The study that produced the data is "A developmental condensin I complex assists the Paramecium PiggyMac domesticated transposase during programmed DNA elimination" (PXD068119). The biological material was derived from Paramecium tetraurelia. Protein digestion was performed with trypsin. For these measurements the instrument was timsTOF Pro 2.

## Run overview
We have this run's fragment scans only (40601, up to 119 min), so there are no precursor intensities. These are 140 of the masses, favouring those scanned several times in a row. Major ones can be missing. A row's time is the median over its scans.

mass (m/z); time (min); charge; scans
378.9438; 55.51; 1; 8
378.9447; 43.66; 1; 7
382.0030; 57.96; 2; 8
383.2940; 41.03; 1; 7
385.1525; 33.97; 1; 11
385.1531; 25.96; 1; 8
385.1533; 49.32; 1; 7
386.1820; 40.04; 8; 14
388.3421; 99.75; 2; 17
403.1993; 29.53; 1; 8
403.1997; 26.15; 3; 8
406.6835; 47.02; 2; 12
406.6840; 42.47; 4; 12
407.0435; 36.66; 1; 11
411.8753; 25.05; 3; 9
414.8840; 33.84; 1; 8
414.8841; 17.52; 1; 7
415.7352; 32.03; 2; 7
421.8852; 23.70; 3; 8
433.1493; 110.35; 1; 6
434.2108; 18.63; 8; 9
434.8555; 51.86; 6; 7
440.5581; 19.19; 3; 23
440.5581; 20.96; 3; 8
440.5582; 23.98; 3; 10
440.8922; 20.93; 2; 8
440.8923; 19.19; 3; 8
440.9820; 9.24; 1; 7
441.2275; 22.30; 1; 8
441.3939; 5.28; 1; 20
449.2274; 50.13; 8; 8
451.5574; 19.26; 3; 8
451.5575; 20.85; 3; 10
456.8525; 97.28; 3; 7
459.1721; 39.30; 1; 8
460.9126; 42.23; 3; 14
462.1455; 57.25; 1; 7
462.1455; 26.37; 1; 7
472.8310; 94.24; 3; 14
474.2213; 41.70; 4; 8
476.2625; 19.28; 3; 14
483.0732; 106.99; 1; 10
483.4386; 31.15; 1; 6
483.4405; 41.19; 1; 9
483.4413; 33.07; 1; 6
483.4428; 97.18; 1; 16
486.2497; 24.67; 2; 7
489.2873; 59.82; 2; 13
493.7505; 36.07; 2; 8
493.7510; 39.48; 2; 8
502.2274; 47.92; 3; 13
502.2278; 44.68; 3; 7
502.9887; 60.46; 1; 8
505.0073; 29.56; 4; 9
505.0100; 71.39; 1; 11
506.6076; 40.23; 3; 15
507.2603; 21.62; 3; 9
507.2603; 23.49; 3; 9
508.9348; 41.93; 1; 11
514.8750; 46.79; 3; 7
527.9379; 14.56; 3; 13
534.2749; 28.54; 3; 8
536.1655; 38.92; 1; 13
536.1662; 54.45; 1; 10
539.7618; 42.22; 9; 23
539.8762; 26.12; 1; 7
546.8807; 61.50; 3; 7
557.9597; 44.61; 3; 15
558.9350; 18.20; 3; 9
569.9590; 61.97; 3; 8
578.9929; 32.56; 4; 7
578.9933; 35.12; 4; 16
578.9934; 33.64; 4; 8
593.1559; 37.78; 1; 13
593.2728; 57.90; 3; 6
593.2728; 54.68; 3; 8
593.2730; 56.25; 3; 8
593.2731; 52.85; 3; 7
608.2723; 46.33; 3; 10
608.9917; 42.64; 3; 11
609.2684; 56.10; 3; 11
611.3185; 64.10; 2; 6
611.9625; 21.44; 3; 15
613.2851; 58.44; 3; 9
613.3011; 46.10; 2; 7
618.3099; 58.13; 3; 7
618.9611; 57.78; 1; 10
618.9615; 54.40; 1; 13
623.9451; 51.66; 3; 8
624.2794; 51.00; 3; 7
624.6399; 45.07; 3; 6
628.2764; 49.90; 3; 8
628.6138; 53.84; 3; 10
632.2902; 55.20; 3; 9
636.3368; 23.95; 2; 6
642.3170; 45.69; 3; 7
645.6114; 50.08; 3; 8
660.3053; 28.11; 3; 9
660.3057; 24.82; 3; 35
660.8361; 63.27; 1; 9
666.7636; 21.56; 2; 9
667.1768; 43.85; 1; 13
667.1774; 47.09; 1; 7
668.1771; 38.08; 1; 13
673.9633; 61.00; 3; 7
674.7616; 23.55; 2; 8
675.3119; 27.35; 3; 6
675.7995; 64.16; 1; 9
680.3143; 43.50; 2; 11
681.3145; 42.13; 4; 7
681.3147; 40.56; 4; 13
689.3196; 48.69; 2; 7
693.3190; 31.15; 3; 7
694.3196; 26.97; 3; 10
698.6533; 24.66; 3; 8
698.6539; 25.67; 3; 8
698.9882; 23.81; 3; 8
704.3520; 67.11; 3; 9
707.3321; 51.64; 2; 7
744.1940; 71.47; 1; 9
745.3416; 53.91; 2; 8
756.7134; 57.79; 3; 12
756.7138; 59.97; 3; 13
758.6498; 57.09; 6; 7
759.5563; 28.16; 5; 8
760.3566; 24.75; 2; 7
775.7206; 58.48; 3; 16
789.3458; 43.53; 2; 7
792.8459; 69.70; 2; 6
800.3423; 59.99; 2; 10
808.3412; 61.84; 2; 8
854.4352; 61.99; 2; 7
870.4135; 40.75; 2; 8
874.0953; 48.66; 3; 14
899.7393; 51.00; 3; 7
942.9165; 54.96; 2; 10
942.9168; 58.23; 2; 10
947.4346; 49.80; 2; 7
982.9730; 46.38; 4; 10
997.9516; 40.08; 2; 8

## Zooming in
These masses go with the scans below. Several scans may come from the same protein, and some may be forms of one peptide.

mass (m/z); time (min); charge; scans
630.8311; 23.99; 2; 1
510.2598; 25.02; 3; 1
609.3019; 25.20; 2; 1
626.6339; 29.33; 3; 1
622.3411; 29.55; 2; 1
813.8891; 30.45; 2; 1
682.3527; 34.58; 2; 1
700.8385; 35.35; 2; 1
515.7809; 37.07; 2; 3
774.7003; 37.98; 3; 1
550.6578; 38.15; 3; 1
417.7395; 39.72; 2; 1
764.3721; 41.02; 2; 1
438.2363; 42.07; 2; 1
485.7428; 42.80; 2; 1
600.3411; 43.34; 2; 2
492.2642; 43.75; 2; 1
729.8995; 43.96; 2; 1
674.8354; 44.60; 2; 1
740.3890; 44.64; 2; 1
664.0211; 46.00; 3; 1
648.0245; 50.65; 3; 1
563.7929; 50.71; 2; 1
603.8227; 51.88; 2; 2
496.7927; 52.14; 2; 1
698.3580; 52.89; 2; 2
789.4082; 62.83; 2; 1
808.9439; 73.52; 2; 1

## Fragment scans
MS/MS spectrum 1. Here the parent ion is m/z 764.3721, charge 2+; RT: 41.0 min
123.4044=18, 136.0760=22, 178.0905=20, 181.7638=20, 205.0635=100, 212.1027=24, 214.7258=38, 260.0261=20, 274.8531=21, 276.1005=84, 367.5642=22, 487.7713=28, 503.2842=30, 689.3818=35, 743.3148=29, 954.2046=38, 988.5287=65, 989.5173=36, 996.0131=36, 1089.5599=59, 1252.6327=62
Putative peptide: M[Oxidation]GAYTGEISVEQVK
Conf.: good, 90%
Alternative assignments: nothing close
Protein: a variant or close relative of Triosephosphate isomerase (GSPATT00035829001, A0C7D2)
Peaks accounted for: 503.28 -> y4+ | 689.38 -> y6+ | 988.53 -> y9+ | 1252.63 -> y11+ | 205.06 -> b2+ | 276.10 -> b3+ | 212.10 -> b3-CH4SO+ | 136.08 -> immonium Y

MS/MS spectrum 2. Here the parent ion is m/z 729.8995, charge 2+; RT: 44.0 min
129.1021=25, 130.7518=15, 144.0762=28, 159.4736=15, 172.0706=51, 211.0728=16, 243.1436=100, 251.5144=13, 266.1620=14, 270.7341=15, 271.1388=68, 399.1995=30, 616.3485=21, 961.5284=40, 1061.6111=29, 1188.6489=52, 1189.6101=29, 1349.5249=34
Putative peptide: [Carbamidomethyl]-NVQVALQNSSLTK
Conf.: speculative, 35%
Alternative assignments: nothing close
Protein: Triosephosphate isomerase (GSPATT00035829001, A0C7D2), if the peptide is right
Peaks accounted for: 961.53 -> y9+ | 1188.65 -> y11+ | 172.07 -> b1+ | 271.14 -> b2+ | 399.20 -> b3+ | 129.10 -> y1-H2O+ | 144.08 -> a1+ | 243.14 -> a2+

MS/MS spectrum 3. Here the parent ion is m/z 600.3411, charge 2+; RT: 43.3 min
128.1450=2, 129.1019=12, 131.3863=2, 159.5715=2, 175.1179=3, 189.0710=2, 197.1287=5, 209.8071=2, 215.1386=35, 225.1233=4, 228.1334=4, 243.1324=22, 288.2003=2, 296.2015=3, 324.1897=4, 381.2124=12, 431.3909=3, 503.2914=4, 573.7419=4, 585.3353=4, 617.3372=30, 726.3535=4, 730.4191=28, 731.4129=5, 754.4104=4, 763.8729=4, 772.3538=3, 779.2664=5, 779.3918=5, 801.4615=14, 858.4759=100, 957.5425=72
Putative peptide: EIVGALNSQIR
Conf.: firm, 99%
Alternative assignments: nothing close
Protein: Serine/threonine-protein phosphatase 4 regulatory subunit 3-like central domain-containing protein (GSPATT00030657001, A0BNA2)
Peaks accounted for: 175.12 -> y1+ | 288.20 -> y2+ | 503.29 -> y4+ | 617.34 -> y5+ | 730.42 -> y6+ | 801.46 -> y7+ | 858.48 -> y8+ | 957.54 -> y9+ | 243.13 -> b2+ | 225.12 -> b2-H2O+ | 324.19 -> b3-H2O+ | 381.21 -> b4-H2O+ | 215.14 -> a2+ | 228.13 -> int(LN)

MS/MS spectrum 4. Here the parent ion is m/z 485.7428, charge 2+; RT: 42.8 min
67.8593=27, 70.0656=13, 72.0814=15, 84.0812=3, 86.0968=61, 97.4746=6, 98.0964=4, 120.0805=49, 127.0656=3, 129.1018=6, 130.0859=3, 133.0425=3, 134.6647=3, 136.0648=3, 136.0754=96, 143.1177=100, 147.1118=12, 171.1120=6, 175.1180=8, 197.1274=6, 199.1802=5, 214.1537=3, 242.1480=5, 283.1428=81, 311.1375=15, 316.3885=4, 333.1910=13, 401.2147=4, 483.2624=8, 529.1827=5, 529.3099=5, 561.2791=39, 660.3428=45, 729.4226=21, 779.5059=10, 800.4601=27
Putative peptide: YFVGGNWK
Conf.: good, 90%
Alternative assignments: nothing close
Protein: Triosephosphate isomerase (GSPATT00035829001, A0C7D2)
Peaks accounted for: 147.11 -> y1+ | 333.19 -> y2+ | 561.28 -> y5+ | 660.34 -> y6+ | 311.14 -> b2+ | 129.10 -> y1-H2O+ | 130.09 -> y1-NH3+ | 283.14 -> a2+ | 72.08 -> immonium V | 84.08 -> immonium K-NH3 | 120.08 -> immonium F | 136.08 -> immonium Y

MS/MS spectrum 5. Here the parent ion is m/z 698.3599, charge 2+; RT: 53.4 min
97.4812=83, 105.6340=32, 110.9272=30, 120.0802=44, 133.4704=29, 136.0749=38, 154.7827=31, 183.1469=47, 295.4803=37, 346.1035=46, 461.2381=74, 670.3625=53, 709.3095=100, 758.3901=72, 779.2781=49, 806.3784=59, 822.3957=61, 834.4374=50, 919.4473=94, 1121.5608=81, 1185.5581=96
Putative peptide: LPSYLLC[Carbamidomethyl]QM[Oxidation]VR
Conf.: fair, 80%
Alternative assignments: nothing close
Protein: Ubiquitin carboxyl-terminal hydrolase (GSPATT00025685001, A0ECD1), if the peptide is right
Peaks accounted for: 709.31 -> y5+ | 822.40 -> y6+ | 1185.56 -> y9+ | 461.24 -> b4+ | 183.15 -> a2+ | 136.07 -> immonium Y

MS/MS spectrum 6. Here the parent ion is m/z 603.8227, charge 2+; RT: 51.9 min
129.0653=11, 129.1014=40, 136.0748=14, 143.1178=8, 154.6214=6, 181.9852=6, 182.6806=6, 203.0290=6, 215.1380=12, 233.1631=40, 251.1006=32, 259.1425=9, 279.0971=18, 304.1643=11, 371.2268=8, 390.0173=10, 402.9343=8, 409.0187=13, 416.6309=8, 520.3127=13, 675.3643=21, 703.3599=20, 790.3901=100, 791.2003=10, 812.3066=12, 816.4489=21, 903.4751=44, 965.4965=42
Putative peptide: GVFIDTADQLK
Conf.: good, 90%
Alternative assignments: nothing close
Protein: Uncharacterized protein (GSPATT00004234001, A0BC73)
Peaks accounted for: 675.36 -> y6+ | 790.39 -> y7+ | 903.48 -> y8+ | 304.16 -> b3+ | 371.23 -> y3-NH3+ | 129.10 -> a2+

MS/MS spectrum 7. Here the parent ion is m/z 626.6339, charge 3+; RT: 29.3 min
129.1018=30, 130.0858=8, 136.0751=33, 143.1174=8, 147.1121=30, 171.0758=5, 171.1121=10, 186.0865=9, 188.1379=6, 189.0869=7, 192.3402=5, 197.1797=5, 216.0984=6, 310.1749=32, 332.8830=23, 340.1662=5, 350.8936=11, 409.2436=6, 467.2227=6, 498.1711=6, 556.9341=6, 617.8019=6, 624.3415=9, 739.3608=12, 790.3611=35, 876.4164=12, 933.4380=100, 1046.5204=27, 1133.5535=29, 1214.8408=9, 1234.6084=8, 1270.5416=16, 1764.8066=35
Putative peptide: LGQSEETSIGHDTNVYK
Conf.: firm, 99%
Alternative assignments: nothing close
Protein: transketolase (GSPATT00029554001, A0BK57)
Peaks accounted for: 147.11 -> y1+ | 310.17 -> y2+ | 409.24 -> y3+ | 739.36 -> y6+ | 876.42 -> y7+ | 933.44 -> y8+ | 467.22 -> y8++ | 1046.52 -> y9+ | 1133.55 -> y10+ | 1234.61 -> y11+ | 617.80 -> y11++ | 790.36 -> y14++ | 1764.81 -> y16+ | 171.11 -> b2+ | 129.10 -> y1-H2O+ | 130.09 -> y1-NH3+ | 143.12 -> a2+ | 171.08 -> int(TS-H2O) | 186.09 -> int(GQ) | 189.09 -> int(TS) | 216.10 -> int(QS) | 136.08 -> immonium Y

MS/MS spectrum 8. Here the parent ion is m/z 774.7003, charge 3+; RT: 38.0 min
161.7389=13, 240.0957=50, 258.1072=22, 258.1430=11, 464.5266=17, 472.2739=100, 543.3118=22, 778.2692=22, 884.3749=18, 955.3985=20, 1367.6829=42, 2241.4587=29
Putative peptide: [Acetyl]-AEQEQQQAPAAEQEQAAPVEK
Conf.: tentative, 60%
Alternative assignments: nothing close
Protein: Small ribosomal subunit protein uS5 (GSPATT00007690001, A0CID8), if the peptide is right
Peaks accounted for: 472.27 -> y4+ | 543.31 -> y5+ | 1367.68 -> y13+ | 884.37 -> b7+ | 955.40 -> b8+ | 258.14 -> y2-H2O+ | 240.10 -> int(EQ-H2O) | 258.11 -> int(EQ)

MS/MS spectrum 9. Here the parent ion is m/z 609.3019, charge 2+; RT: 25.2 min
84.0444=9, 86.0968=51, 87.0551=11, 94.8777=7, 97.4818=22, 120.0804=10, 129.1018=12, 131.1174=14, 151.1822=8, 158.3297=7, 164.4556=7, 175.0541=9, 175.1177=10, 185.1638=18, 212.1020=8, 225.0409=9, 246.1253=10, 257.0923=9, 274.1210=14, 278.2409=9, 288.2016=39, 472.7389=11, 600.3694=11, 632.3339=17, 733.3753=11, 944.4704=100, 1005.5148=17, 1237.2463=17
Putative peptide: LC[Carbamidomethyl]PNTTGADIR
Conf.: firm, 99%
Alternative assignments: nothing close
Protein: AAA+ ATPase domain-containing protein (GSPATT00012855001, A0D2T0)
Peaks accounted for: 175.12 -> y1+ | 288.20 -> y2+ | 632.33 -> y6+ | 733.38 -> y7+ | 944.47 -> y9+ | 472.74 -> y9++ | 274.12 -> b2+ | 246.13 -> a2+ | 212.10 -> int(PN) | 86.10 -> immonium L/I | 87.06 -> immonium N

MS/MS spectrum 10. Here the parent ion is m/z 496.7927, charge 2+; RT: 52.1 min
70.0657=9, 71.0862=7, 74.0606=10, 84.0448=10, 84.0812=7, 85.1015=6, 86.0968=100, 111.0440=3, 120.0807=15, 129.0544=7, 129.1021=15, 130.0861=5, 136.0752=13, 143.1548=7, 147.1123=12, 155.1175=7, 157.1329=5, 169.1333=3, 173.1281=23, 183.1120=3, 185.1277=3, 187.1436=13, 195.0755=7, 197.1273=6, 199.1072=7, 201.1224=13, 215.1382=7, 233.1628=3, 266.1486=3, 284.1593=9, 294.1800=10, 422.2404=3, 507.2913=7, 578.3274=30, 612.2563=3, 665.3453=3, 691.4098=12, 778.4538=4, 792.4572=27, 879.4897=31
Putative peptide: LSTLANVFK
Conf.: firm, 99%
Alternative assignments: nothing close
Protein: 2-oxoglutarate dehydrogenase, mitochondrial (PTMB.81, Q6BGE2)
Peaks accounted for: 147.11 -> y1+ | 294.18 -> y2+ | 507.29 -> y4+ | 578.33 -> y5+ | 691.41 -> y6+ | 792.46 -> y7+ | 879.49 -> y8+ | 201.12 -> b2+ | 129.10 -> y1-H2O+ | 130.09 -> y1-NH3+ | 183.11 -> b2-H2O+ | 284.16 -> b3-H2O+ | 173.13 -> a2+ | 157.13 -> int(LA-CO) | 185.13 -> int(LA) | 187.14 -> int(TL-CO) | 197.13 -> int(TL-H2O) | 215.14 -> int(TL) | 74.06 -> immonium T | 84.08 -> immonium K-NH3 | 86.10 -> immonium L/I | 120.08 -> immonium F

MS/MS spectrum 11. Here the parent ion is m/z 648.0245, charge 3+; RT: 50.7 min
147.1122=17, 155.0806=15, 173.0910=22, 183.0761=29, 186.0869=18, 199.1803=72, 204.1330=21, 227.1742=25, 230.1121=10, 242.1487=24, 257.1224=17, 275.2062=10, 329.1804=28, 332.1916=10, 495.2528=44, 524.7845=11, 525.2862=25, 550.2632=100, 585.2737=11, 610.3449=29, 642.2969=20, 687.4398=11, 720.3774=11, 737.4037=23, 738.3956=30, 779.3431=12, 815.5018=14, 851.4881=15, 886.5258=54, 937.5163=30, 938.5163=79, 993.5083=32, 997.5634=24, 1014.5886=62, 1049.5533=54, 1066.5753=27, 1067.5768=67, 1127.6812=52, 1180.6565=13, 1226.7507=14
Putative peptide: EAGQTTQVIQAQLDAIKK
Conf.: good, 90%
Alternative assignments: nothing close
Protein: Triosephosphate isomerase (GSPATT00035829001, A0C7D2)
Peaks accounted for: 147.11 -> y1+ | 275.21 -> y2+ | 687.44 -> y6+ | 815.50 -> y7+ | 886.53 -> y8+ | 1014.59 -> y9+ | 1127.68 -> y10+ | 1226.75 -> y11+ | 997.56 -> y9-NH3+ | 183.08 -> b2-H2O+ | 173.09 -> a2+ | 230.11 -> a3+ | 257.12 -> int(AGQ) | 329.18 -> int(TQV)

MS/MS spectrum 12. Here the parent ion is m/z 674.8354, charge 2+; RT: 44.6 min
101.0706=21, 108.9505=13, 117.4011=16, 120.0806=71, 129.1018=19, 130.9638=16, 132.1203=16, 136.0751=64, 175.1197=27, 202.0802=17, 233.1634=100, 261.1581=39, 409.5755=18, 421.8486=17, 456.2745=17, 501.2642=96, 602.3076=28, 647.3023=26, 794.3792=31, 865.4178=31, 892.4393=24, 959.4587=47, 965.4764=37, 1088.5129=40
Putative peptide: IFEEDLTPEQK
Conf.: good, 90%
Alternative assignments: nothing close
Protein: Ubiquitin carboxyl-terminal hydrolase (GSPATT00025685001, A0ECD1)
Peaks accounted for: 501.26 -> y4+ | 602.31 -> y5+ | 959.46 -> y8+ | 1088.51 -> y9+ | 261.16 -> b2+ | 129.10 -> y1-H2O+ | 233.16 -> a2+ | 101.07 -> immonium Q | 120.08 -> immonium F

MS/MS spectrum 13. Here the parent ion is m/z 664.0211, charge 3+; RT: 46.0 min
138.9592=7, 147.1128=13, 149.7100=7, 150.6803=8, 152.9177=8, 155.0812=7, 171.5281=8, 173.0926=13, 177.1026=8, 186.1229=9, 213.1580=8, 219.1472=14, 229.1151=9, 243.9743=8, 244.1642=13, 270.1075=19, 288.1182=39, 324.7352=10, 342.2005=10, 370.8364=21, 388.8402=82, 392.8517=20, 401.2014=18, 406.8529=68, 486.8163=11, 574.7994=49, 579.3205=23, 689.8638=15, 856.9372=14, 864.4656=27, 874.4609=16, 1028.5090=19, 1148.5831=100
Putative peptide: ATDLLVSAAPSQEKPSFTK
Conf.: good, 90%
Alternative assignments: nothing close
Protein: Uncharacterized protein (GSPATT00004234001, A0BC73)
Peaks accounted for: 147.11 -> y1+ | 579.32 -> y5+ | 1148.58 -> y10+ | 574.80 -> y10++ | 173.09 -> b2+ | 288.12 -> b3+ | 401.20 -> b4+ | 155.08 -> b2-H2O+ | 270.11 -> b3-H2O+ | 213.16 -> int(LV) | 342.20 -> int(DLL)

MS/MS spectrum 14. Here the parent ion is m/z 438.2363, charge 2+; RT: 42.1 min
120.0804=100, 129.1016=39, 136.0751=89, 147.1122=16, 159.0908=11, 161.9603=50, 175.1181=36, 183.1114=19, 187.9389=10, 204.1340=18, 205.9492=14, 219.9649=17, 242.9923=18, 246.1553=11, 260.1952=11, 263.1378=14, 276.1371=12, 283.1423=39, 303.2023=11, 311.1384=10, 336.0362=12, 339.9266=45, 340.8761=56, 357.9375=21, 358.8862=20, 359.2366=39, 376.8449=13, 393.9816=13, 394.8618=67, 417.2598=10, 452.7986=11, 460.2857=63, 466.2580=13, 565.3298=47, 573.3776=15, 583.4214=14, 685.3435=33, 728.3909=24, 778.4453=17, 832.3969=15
Putative peptide: FYVYVGK
Conf.: firm, 99%
Alternative assignments: nothing close
Protein: Uncharacterized protein (GSPATT00004234001, A0BC73)
Peaks accounted for: 147.11 -> y1+ | 204.13 -> y2+ | 303.20 -> y3+ | 466.26 -> y4+ | 565.33 -> y5+ | 728.39 -> y6+ | 311.14 -> b2+ | 129.10 -> y1-H2O+ | 283.14 -> a2+ | 120.08 -> immonium F | 136.08 -> immonium Y

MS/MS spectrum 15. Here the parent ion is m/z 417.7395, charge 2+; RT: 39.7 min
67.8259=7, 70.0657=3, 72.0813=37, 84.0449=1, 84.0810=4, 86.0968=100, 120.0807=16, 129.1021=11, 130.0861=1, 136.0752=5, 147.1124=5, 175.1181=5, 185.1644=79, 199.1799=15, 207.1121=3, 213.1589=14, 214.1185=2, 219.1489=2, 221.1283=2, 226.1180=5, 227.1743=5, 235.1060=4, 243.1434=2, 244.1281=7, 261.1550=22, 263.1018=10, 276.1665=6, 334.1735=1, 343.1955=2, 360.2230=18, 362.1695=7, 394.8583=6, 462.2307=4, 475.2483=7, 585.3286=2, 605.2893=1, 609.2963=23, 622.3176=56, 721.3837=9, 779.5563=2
Putative peptide: LVFDVNK
Conf.: firm, 99%
Alternative assignments: nothing close
Protein: Triosephosphate isomerase (GSPATT00035829001, A0C7D2)
Peaks accounted for: 147.11 -> y1+ | 261.16 -> y2+ | 622.32 -> y5+ | 721.38 -> y6+ | 213.16 -> b2+ | 360.22 -> b3+ | 475.25 -> b4+ | 129.10 -> y1-H2O+ | 130.09 -> y1-NH3+ | 243.14 -> y2-H2O+ | 244.13 -> y2-NH3+ | 343.20 -> y3-NH3+ | 605.29 -> y5-NH3+ | 185.16 -> a2+ | 214.12 -> int(VN) | 235.11 -> int(FD-CO) | 263.10 -> int(FD) | 362.17 -> int(VFD) | 72.08 -> immonium V | 84.08 -> immonium K-NH3 | 86.10 -> immonium L/I | 120.08 -> immonium F

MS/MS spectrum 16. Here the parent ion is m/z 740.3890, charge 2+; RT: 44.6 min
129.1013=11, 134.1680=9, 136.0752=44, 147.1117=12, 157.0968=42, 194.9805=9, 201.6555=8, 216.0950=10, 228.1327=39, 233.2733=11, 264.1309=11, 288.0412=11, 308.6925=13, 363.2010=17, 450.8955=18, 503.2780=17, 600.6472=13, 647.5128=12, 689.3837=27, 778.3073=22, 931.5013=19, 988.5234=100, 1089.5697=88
Putative peptide: VGAYTGEISVEQVK
Conf.: firm, 99%
Alternative assignments: nothing close
Protein: Triosephosphate isomerase (GSPATT00035829001, A0C7D2)
Peaks accounted for: 147.11 -> y1+ | 503.28 -> y4+ | 689.38 -> y6+ | 931.50 -> y8+ | 988.52 -> y9+ | 1089.57 -> y10+ | 157.10 -> b2+ | 228.13 -> b3+ | 129.10 -> a2+ | 136.08 -> immonium Y

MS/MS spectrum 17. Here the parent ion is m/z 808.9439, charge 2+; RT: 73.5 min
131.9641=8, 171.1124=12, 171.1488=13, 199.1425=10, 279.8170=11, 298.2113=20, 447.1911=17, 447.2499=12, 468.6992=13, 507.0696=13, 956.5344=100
Putative peptide: VVVAYEPVWAIGTGR
Conf.: tentative, 60%
Alternative assignments: nothing close
Protein: Triosephosphate isomerase (GSPATT00035829001, A0C7D2), if the peptide is right
Peaks accounted for: 956.53 -> y9+ | 199.14 -> b2+ | 298.21 -> b3+ | 171.15 -> a2+ | 171.11 -> int(VA)

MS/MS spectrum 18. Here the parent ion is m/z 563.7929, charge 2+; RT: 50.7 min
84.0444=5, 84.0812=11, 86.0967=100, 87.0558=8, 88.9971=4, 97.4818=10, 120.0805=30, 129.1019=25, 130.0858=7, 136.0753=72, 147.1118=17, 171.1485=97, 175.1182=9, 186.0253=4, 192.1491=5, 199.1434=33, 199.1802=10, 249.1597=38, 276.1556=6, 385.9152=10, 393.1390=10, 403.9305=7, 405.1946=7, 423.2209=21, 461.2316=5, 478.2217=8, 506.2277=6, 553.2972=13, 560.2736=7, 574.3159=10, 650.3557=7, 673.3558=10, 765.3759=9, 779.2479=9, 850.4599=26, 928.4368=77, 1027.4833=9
Putative peptide: VVYDNIFEK
Conf.: firm, 99%
Alternative assignments: nothing close
Protein: threonine--tRNA ligase (GSPATT00019295001, A0DRB1)
Peaks accounted for: 147.11 -> y1+ | 276.16 -> y2+ | 423.22 -> y3+ | 650.36 -> y5+ | 765.38 -> y6+ | 928.44 -> y7+ | 199.14 -> b2+ | 129.10 -> y1-H2O+ | 130.09 -> y1-NH3+ | 171.15 -> a2+ | 393.14 -> int(YDN) | 84.04 -> immonium E-H2O | 84.08 -> immonium K-NH3 | 86.10 -> immonium L/I | 87.06 -> immonium N | 120.08 -> immonium F | 136.08 -> immonium Y
Probably mixed in: YLYIIQDAK [z=2] - 461.23 -> y4+ | 553.30 -> b4+ | 574.32 -> y5+ | 850.46 -> y7+

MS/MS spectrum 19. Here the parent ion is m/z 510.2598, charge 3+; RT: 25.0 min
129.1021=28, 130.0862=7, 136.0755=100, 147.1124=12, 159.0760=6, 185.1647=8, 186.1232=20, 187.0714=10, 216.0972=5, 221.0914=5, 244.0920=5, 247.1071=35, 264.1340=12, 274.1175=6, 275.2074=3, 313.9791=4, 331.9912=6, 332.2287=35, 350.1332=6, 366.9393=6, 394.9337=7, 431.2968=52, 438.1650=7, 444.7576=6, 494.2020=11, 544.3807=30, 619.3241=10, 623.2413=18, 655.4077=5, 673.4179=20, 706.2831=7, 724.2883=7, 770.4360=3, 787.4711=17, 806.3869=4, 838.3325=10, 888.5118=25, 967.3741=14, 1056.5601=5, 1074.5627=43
Putative peptide: QYYGETNEIVGKK
Conf.: firm, 99%
Alternative assignments: nothing close
Protein: Triosephosphate isomerase (GSPATT00035829001, A0C7D2)
Peaks accounted for: 147.11 -> y1+ | 275.21 -> y2+ | 332.23 -> y3+ | 431.30 -> y4+ | 544.38 -> y5+ | 673.42 -> y6+ | 787.47 -> y7+ | 888.51 -> y8+ | 444.76 -> y8++ | 619.32 -> y11++ | 129.10 -> y1-H2O+ | 130.09 -> y1-NH3+ | 655.41 -> y6-H2O+ | 770.44 -> y7-NH3+ | 1056.56 -> y10-H2O+ | 274.12 -> b2-H2O+ | 438.17 -> b3-NH3+ | 494.20 -> b4-H2O+ | 623.24 -> b5-H2O+ | 724.29 -> b6-H2O+ | 838.33 -> b7-H2O+ | 967.37 -> b8-H2O+ | 264.13 -> a2+ | 159.08 -> int(GE-CO) | 186.12 -> int(GK) | 187.07 -> int(GE) | 216.10 -> int(TN) | 221.09 -> int(YG) | 244.09 -> int(NE) | 350.13 -> int(YGE) | 136.08 -> immonium Y

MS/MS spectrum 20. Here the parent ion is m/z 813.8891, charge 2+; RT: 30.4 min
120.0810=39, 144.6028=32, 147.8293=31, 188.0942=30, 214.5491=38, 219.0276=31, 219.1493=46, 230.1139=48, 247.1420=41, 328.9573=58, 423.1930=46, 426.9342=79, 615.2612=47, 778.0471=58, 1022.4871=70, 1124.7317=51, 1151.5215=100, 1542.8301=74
Putative peptide: VFTQEQTEQIM[Oxidation]EK
Conf.: good, 90%
Alternative assignments: nothing close
Protein: Protein kinase domain-containing protein (GSPATT00016621001, A0DFJ1)
Peaks accounted for: 423.19 -> y3+ | 1022.49 -> y8+ | 1151.52 -> y9+ | 247.14 -> b2+ | 219.15 -> a2+ | 120.08 -> immonium F

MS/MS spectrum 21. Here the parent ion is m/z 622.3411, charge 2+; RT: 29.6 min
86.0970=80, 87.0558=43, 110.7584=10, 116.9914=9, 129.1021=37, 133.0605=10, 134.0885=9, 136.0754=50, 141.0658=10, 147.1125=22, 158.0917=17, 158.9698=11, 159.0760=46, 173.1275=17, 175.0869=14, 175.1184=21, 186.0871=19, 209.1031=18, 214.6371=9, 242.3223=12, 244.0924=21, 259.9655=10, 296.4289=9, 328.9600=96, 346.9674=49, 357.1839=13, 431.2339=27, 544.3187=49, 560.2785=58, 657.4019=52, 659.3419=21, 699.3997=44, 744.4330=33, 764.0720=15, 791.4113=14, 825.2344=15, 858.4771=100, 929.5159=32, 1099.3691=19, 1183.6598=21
Putative peptide: LSNANSIIQQR
Conf.: firm, 99%
Alternative assignments: nothing close
Protein: Uncharacterized protein (GSPATT00026494001, A0EFT0)
Peaks accounted for: 175.12 -> y1+ | 431.23 -> y3+ | 544.32 -> y4+ | 657.40 -> y5+ | 744.43 -> y6+ | 858.48 -> y7+ | 929.52 -> y8+ | 158.09 -> y1-NH3+ | 173.13 -> a2+ | 86.10 -> immonium L/I | 87.06 -> immonium N

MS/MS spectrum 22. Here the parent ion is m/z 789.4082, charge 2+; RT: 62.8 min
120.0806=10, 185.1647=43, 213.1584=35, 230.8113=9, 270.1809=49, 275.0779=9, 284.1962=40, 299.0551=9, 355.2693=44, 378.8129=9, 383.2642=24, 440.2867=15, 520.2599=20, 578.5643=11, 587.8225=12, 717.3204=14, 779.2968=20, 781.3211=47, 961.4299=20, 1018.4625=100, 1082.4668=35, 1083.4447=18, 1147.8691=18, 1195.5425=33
Putative peptide: VIGIIGPFPENM[Oxidation]M[Oxidation]K
Conf.: good, 90%
Alternative assignments: nothing close
Protein: Protein kinase domain-containing protein (GSPATT00016621001, A0DFJ1)
Peaks accounted for: 781.32 -> y6+ | 1082.47 -> y9+ | 1195.54 -> y10+ | 213.16 -> b2+ | 270.18 -> b3+ | 383.26 -> b4+ | 717.32 -> y6-CH4SO+ | 1018.46 -> y9-CH4SO+ | 185.16 -> a2+ | 355.27 -> a4+ | 284.20 -> int(IGI) | 120.08 -> immonium F

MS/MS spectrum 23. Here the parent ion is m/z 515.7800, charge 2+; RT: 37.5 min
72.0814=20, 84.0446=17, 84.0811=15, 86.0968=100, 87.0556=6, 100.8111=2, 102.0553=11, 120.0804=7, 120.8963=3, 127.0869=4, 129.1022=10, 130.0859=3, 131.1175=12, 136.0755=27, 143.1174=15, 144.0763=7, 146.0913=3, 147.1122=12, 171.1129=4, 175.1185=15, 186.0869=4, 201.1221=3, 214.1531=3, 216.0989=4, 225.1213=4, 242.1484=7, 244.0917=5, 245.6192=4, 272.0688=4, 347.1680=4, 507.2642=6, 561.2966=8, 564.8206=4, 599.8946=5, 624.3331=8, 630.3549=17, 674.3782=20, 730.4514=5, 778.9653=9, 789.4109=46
Putative peptide: LQDITLGDR
Conf.: good, 85%
Alternative assignments: LQDLTLGDR (speculative, 10%)
Protein: Uncharacterized protein (GSPATT00004234001, A0BC73)
Peaks accounted for under the best match: 175.12 -> y1+ | 347.17 -> y3+ | 561.30 -> y5+ | 674.38 -> y6+ | 789.41 -> y7+ | 242.15 -> b2+ | 225.12 -> b2-NH3+ | 214.15 -> a2+ | 507.26 -> prec-NH3++ | 143.12 -> int(LG-CO) | 171.11 -> int(LG) | 216.10 -> int(QD-CO) | 244.09 -> int(QD) | 84.04 -> immonium Q-NH3 | 86.10 -> immonium L/I

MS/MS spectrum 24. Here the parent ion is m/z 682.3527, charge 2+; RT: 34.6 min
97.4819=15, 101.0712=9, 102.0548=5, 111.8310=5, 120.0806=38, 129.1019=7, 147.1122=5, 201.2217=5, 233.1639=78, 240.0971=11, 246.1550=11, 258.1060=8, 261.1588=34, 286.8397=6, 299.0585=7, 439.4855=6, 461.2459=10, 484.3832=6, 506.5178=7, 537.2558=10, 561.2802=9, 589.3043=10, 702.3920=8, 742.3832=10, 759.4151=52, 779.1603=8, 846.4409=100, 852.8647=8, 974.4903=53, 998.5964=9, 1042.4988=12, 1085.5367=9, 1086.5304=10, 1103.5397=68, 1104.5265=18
Putative peptide: FLEQSGLQQSAR
Conf.: firm, 99%
Alternative assignments: nothing close
Protein: Protein kinase domain-containing protein (GSPATT00016621001, A0DFJ1)
Peaks accounted for: 246.16 -> y2+ | 461.25 -> y4+ | 589.30 -> y5+ | 702.39 -> y6+ | 759.42 -> y7+ | 846.44 -> y8+ | 974.49 -> y9+ | 1103.54 -> y10+ | 261.16 -> b2+ | 742.38 -> y7-NH3+ | 1085.54 -> y10-H2O+ | 233.16 -> a2+ | 240.10 -> int(EQ-H2O) | 258.11 -> int(EQ) | 101.07 -> immonium Q | 102.05 -> immonium E | 120.08 -> immonium F

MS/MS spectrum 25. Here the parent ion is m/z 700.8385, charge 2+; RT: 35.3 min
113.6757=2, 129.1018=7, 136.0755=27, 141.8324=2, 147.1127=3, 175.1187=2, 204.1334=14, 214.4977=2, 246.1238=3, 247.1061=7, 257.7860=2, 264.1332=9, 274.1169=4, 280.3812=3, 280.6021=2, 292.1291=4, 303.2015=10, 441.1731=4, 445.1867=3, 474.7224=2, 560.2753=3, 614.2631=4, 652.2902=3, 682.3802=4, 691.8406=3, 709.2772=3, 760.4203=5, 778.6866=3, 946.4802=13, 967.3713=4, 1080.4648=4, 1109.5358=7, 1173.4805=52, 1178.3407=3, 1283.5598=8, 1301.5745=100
Against scan 19, the neutral mass is about 128.10 Da lighter. Recurring here: scan 19's y1+. Moved by the same mass: that scan's y3+ to 204.13 (y2+ here), y4+ to 303.20 (y3+ here), y8+ to 760.42 (y7+ here).
Putative peptide: QYYGETNEIVGK
Conf.: firm, 99%
Alternative assignments: nothing close
Protein: Triosephosphate isomerase (GSPATT00035829001, A0C7D2)
Peaks accounted for: 147.11 -> y1+ | 204.13 -> y2+ | 303.20 -> y3+ | 760.42 -> y7+ | 946.48 -> y9+ | 1109.54 -> y10+ | 292.13 -> b2+ | 129.10 -> y1-H2O+ | 274.12 -> b2-H2O+ | 967.37 -> b8-H2O+ | 1080.46 -> b9-H2O+ | 264.13 -> a2+ | 691.84 -> prec-H2O++ | 136.08 -> immonium Y

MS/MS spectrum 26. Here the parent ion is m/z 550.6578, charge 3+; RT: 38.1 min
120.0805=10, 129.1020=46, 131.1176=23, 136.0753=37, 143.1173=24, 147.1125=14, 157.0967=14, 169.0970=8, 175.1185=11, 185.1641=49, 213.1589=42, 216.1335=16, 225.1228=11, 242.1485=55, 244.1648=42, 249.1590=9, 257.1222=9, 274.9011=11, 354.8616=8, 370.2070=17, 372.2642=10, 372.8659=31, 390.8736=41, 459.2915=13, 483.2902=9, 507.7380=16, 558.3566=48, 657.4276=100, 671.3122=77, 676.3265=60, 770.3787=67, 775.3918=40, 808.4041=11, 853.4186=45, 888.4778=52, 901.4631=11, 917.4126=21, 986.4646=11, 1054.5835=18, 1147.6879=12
Putative peptide: IQQLIDNPAVVSKPK
Conf.: firm, 99%
Alternative assignments: nothing close
Protein: BZIP domain-containing protein (GSPATT00018120001, A0DL86)
Peaks accounted for: 147.11 -> y1+ | 244.16 -> y2+ | 459.29 -> y4+ | 558.36 -> y5+ | 657.43 -> y6+ | 1054.58 -> y10+ | 242.15 -> b2+ | 370.21 -> b3+ | 483.29 -> b4+ | 129.10 -> y1-H2O+ | 225.12 -> b2-NH3+

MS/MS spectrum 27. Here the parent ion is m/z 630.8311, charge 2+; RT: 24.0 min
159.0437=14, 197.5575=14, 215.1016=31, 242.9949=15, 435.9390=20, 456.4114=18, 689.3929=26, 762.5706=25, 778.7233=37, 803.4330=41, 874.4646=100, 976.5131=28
Putative peptide: VDATANTQLATR
Conf.: good, 90%
Alternative assignments: nothing close
Protein: protein disulfide-isomerase (GSPATT00001003001, A0CKH2)
Peaks accounted for: 689.39 -> y6+ | 803.43 -> y7+ | 874.46 -> y8+ | 215.10 -> b2+

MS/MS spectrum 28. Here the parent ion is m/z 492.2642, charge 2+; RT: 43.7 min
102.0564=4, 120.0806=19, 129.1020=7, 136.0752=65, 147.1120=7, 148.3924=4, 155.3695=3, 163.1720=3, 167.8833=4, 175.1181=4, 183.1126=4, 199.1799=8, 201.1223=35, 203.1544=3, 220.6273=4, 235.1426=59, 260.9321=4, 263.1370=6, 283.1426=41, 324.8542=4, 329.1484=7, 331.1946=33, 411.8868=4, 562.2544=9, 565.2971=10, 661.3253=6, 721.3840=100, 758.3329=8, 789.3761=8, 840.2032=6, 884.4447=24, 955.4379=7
Putative peptide: VYGVSFPSK
Conf.: firm, 98%
Alternative assignments: nothing close
Protein: threonine--tRNA ligase (GSPATT00019295001, A0DRB1)
Peaks accounted for: 147.11 -> y1+ | 331.19 -> y3+ | 565.30 -> y5+ | 721.38 -> y7+ | 884.44 -> y8+ | 263.14 -> b2+ | 129.10 -> y1-H2O+ | 235.14 -> a2+ | 120.08 -> immonium F | 136.08 -> immonium Y

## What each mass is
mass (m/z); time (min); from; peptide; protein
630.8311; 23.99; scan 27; VDATANTQLATR; protein disulfide-isomerase (A0CKH2)
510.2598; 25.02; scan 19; QYYGETNEIVGKK; Triosephosphate isomerase (A0C7D2)
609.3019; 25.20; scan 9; LC[Carbamidomethyl]PNTTGADIR; AAA+ ATPase domain-containing protein (A0D2T0)
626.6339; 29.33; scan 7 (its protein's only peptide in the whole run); LGQSEETSIGHDTNVYK; transketolase (A0BK57) (rests on one peptide)
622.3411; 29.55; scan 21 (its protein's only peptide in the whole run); LSNANSIIQQR; Uncharacterized protein (A0EFT0) (rests on one peptide)
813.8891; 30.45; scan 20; VFTQEQTEQIM[Oxidation]EK; Protein kinase domain-containing protein (A0DFJ1)
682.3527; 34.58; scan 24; FLEQSGLQQSAR; Protein kinase domain-containing protein (A0DFJ1)
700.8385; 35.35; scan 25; QYYGETNEIVGK; Triosephosphate isomerase (A0C7D2)
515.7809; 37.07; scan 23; LQDITLGDR; Uncharacterized protein (A0BC73)
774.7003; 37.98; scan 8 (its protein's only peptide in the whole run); [Acetyl]-AEQEQQQAPAAEQEQAAPVEK (uncertain); Small ribosomal subunit protein uS5 (A0CID8), if the peptide is right (rests on one peptide)
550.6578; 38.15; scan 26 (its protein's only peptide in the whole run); IQQLIDNPAVVSKPK; BZIP domain-containing protein (A0DL86) (rests on one peptide)
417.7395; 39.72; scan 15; LVFDVNK; Triosephosphate isomerase (A0C7D2)
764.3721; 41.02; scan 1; M[Oxidation]GAYTGEISVEQVK; a variant or close relative of Triosephosphate isomerase (A0C7D2)
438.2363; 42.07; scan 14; FYVYVGK; Uncharacterized protein (A0BC73)
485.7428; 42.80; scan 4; YFVGGNWK; Triosephosphate isomerase (A0C7D2)
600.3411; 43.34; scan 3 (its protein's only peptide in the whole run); EIVGALNSQIR; Serine/threonine-protein phosphatase 4 regulatory subunit 3-like central domain-containing protein (A0BNA2) (rests on one peptide)
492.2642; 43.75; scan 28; VYGVSFPSK; threonine--tRNA ligase (A0DRB1)
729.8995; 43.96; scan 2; [Carbamidomethyl]-NVQVALQNSSLTK (only a guess); Triosephosphate isomerase (A0C7D2), if the peptide is right
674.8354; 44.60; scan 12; IFEEDLTPEQK; Ubiquitin carboxyl-terminal hydrolase (A0ECD1)
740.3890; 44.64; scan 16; VGAYTGEISVEQVK; Triosephosphate isomerase (A0C7D2)
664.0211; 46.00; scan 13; ATDLLVSAAPSQEKPSFTK; Uncharacterized protein (A0BC73)
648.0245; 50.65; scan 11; EAGQTTQVIQAQLDAIKK; Triosephosphate isomerase (A0C7D2)
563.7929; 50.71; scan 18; VVYDNIFEK; threonine--tRNA ligase (A0DRB1)
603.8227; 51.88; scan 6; GVFIDTADQLK; Uncharacterized protein (A0BC73)
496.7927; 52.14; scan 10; LSTLANVFK; PTMB.81
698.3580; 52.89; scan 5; LPSYLLC[Carbamidomethyl]QM[Oxidation]VR (uncertain); Ubiquitin carboxyl-terminal hydrolase (A0ECD1), if the peptide is right
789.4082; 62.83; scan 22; VIGIIGPFPENM[Oxidation]M[Oxidation]K; Protein kinase domain-containing protein (A0DFJ1)
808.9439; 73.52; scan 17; VVVAYEPVWAIGTGR (uncertain); Triosephosphate isomerase (A0C7D2), if the peptide is right

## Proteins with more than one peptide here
- Scans 1, 4, 11, 15, 16, 19 and 25: 7 peptides of Triosephosphate isomerase (GSPATT00035829001, A0C7D2) or of its close relatives. Scans 2 and 17 may belong here too.
- Scans 6, 13, 14 and 23: 4 peptides of Uncharacterized protein (GSPATT00004234001, A0BC73). These scans cover residues 51-61, 650-656, 711-729 and 778-786 of its 2142 residues.
- Scans 18 and 28: 2 peptides of threonine--tRNA ligase (GSPATT00019295001, A0DRB1). These scans cover residues 99-107 and 304-312 of its 1348 residues.
- Scans 20, 22 and 24: 3 peptides of Protein kinase domain-containing protein (GSPATT00016621001, A0DFJ1). These scans cover residues 11-22, 76-88 and 608-621 of its 723 residues.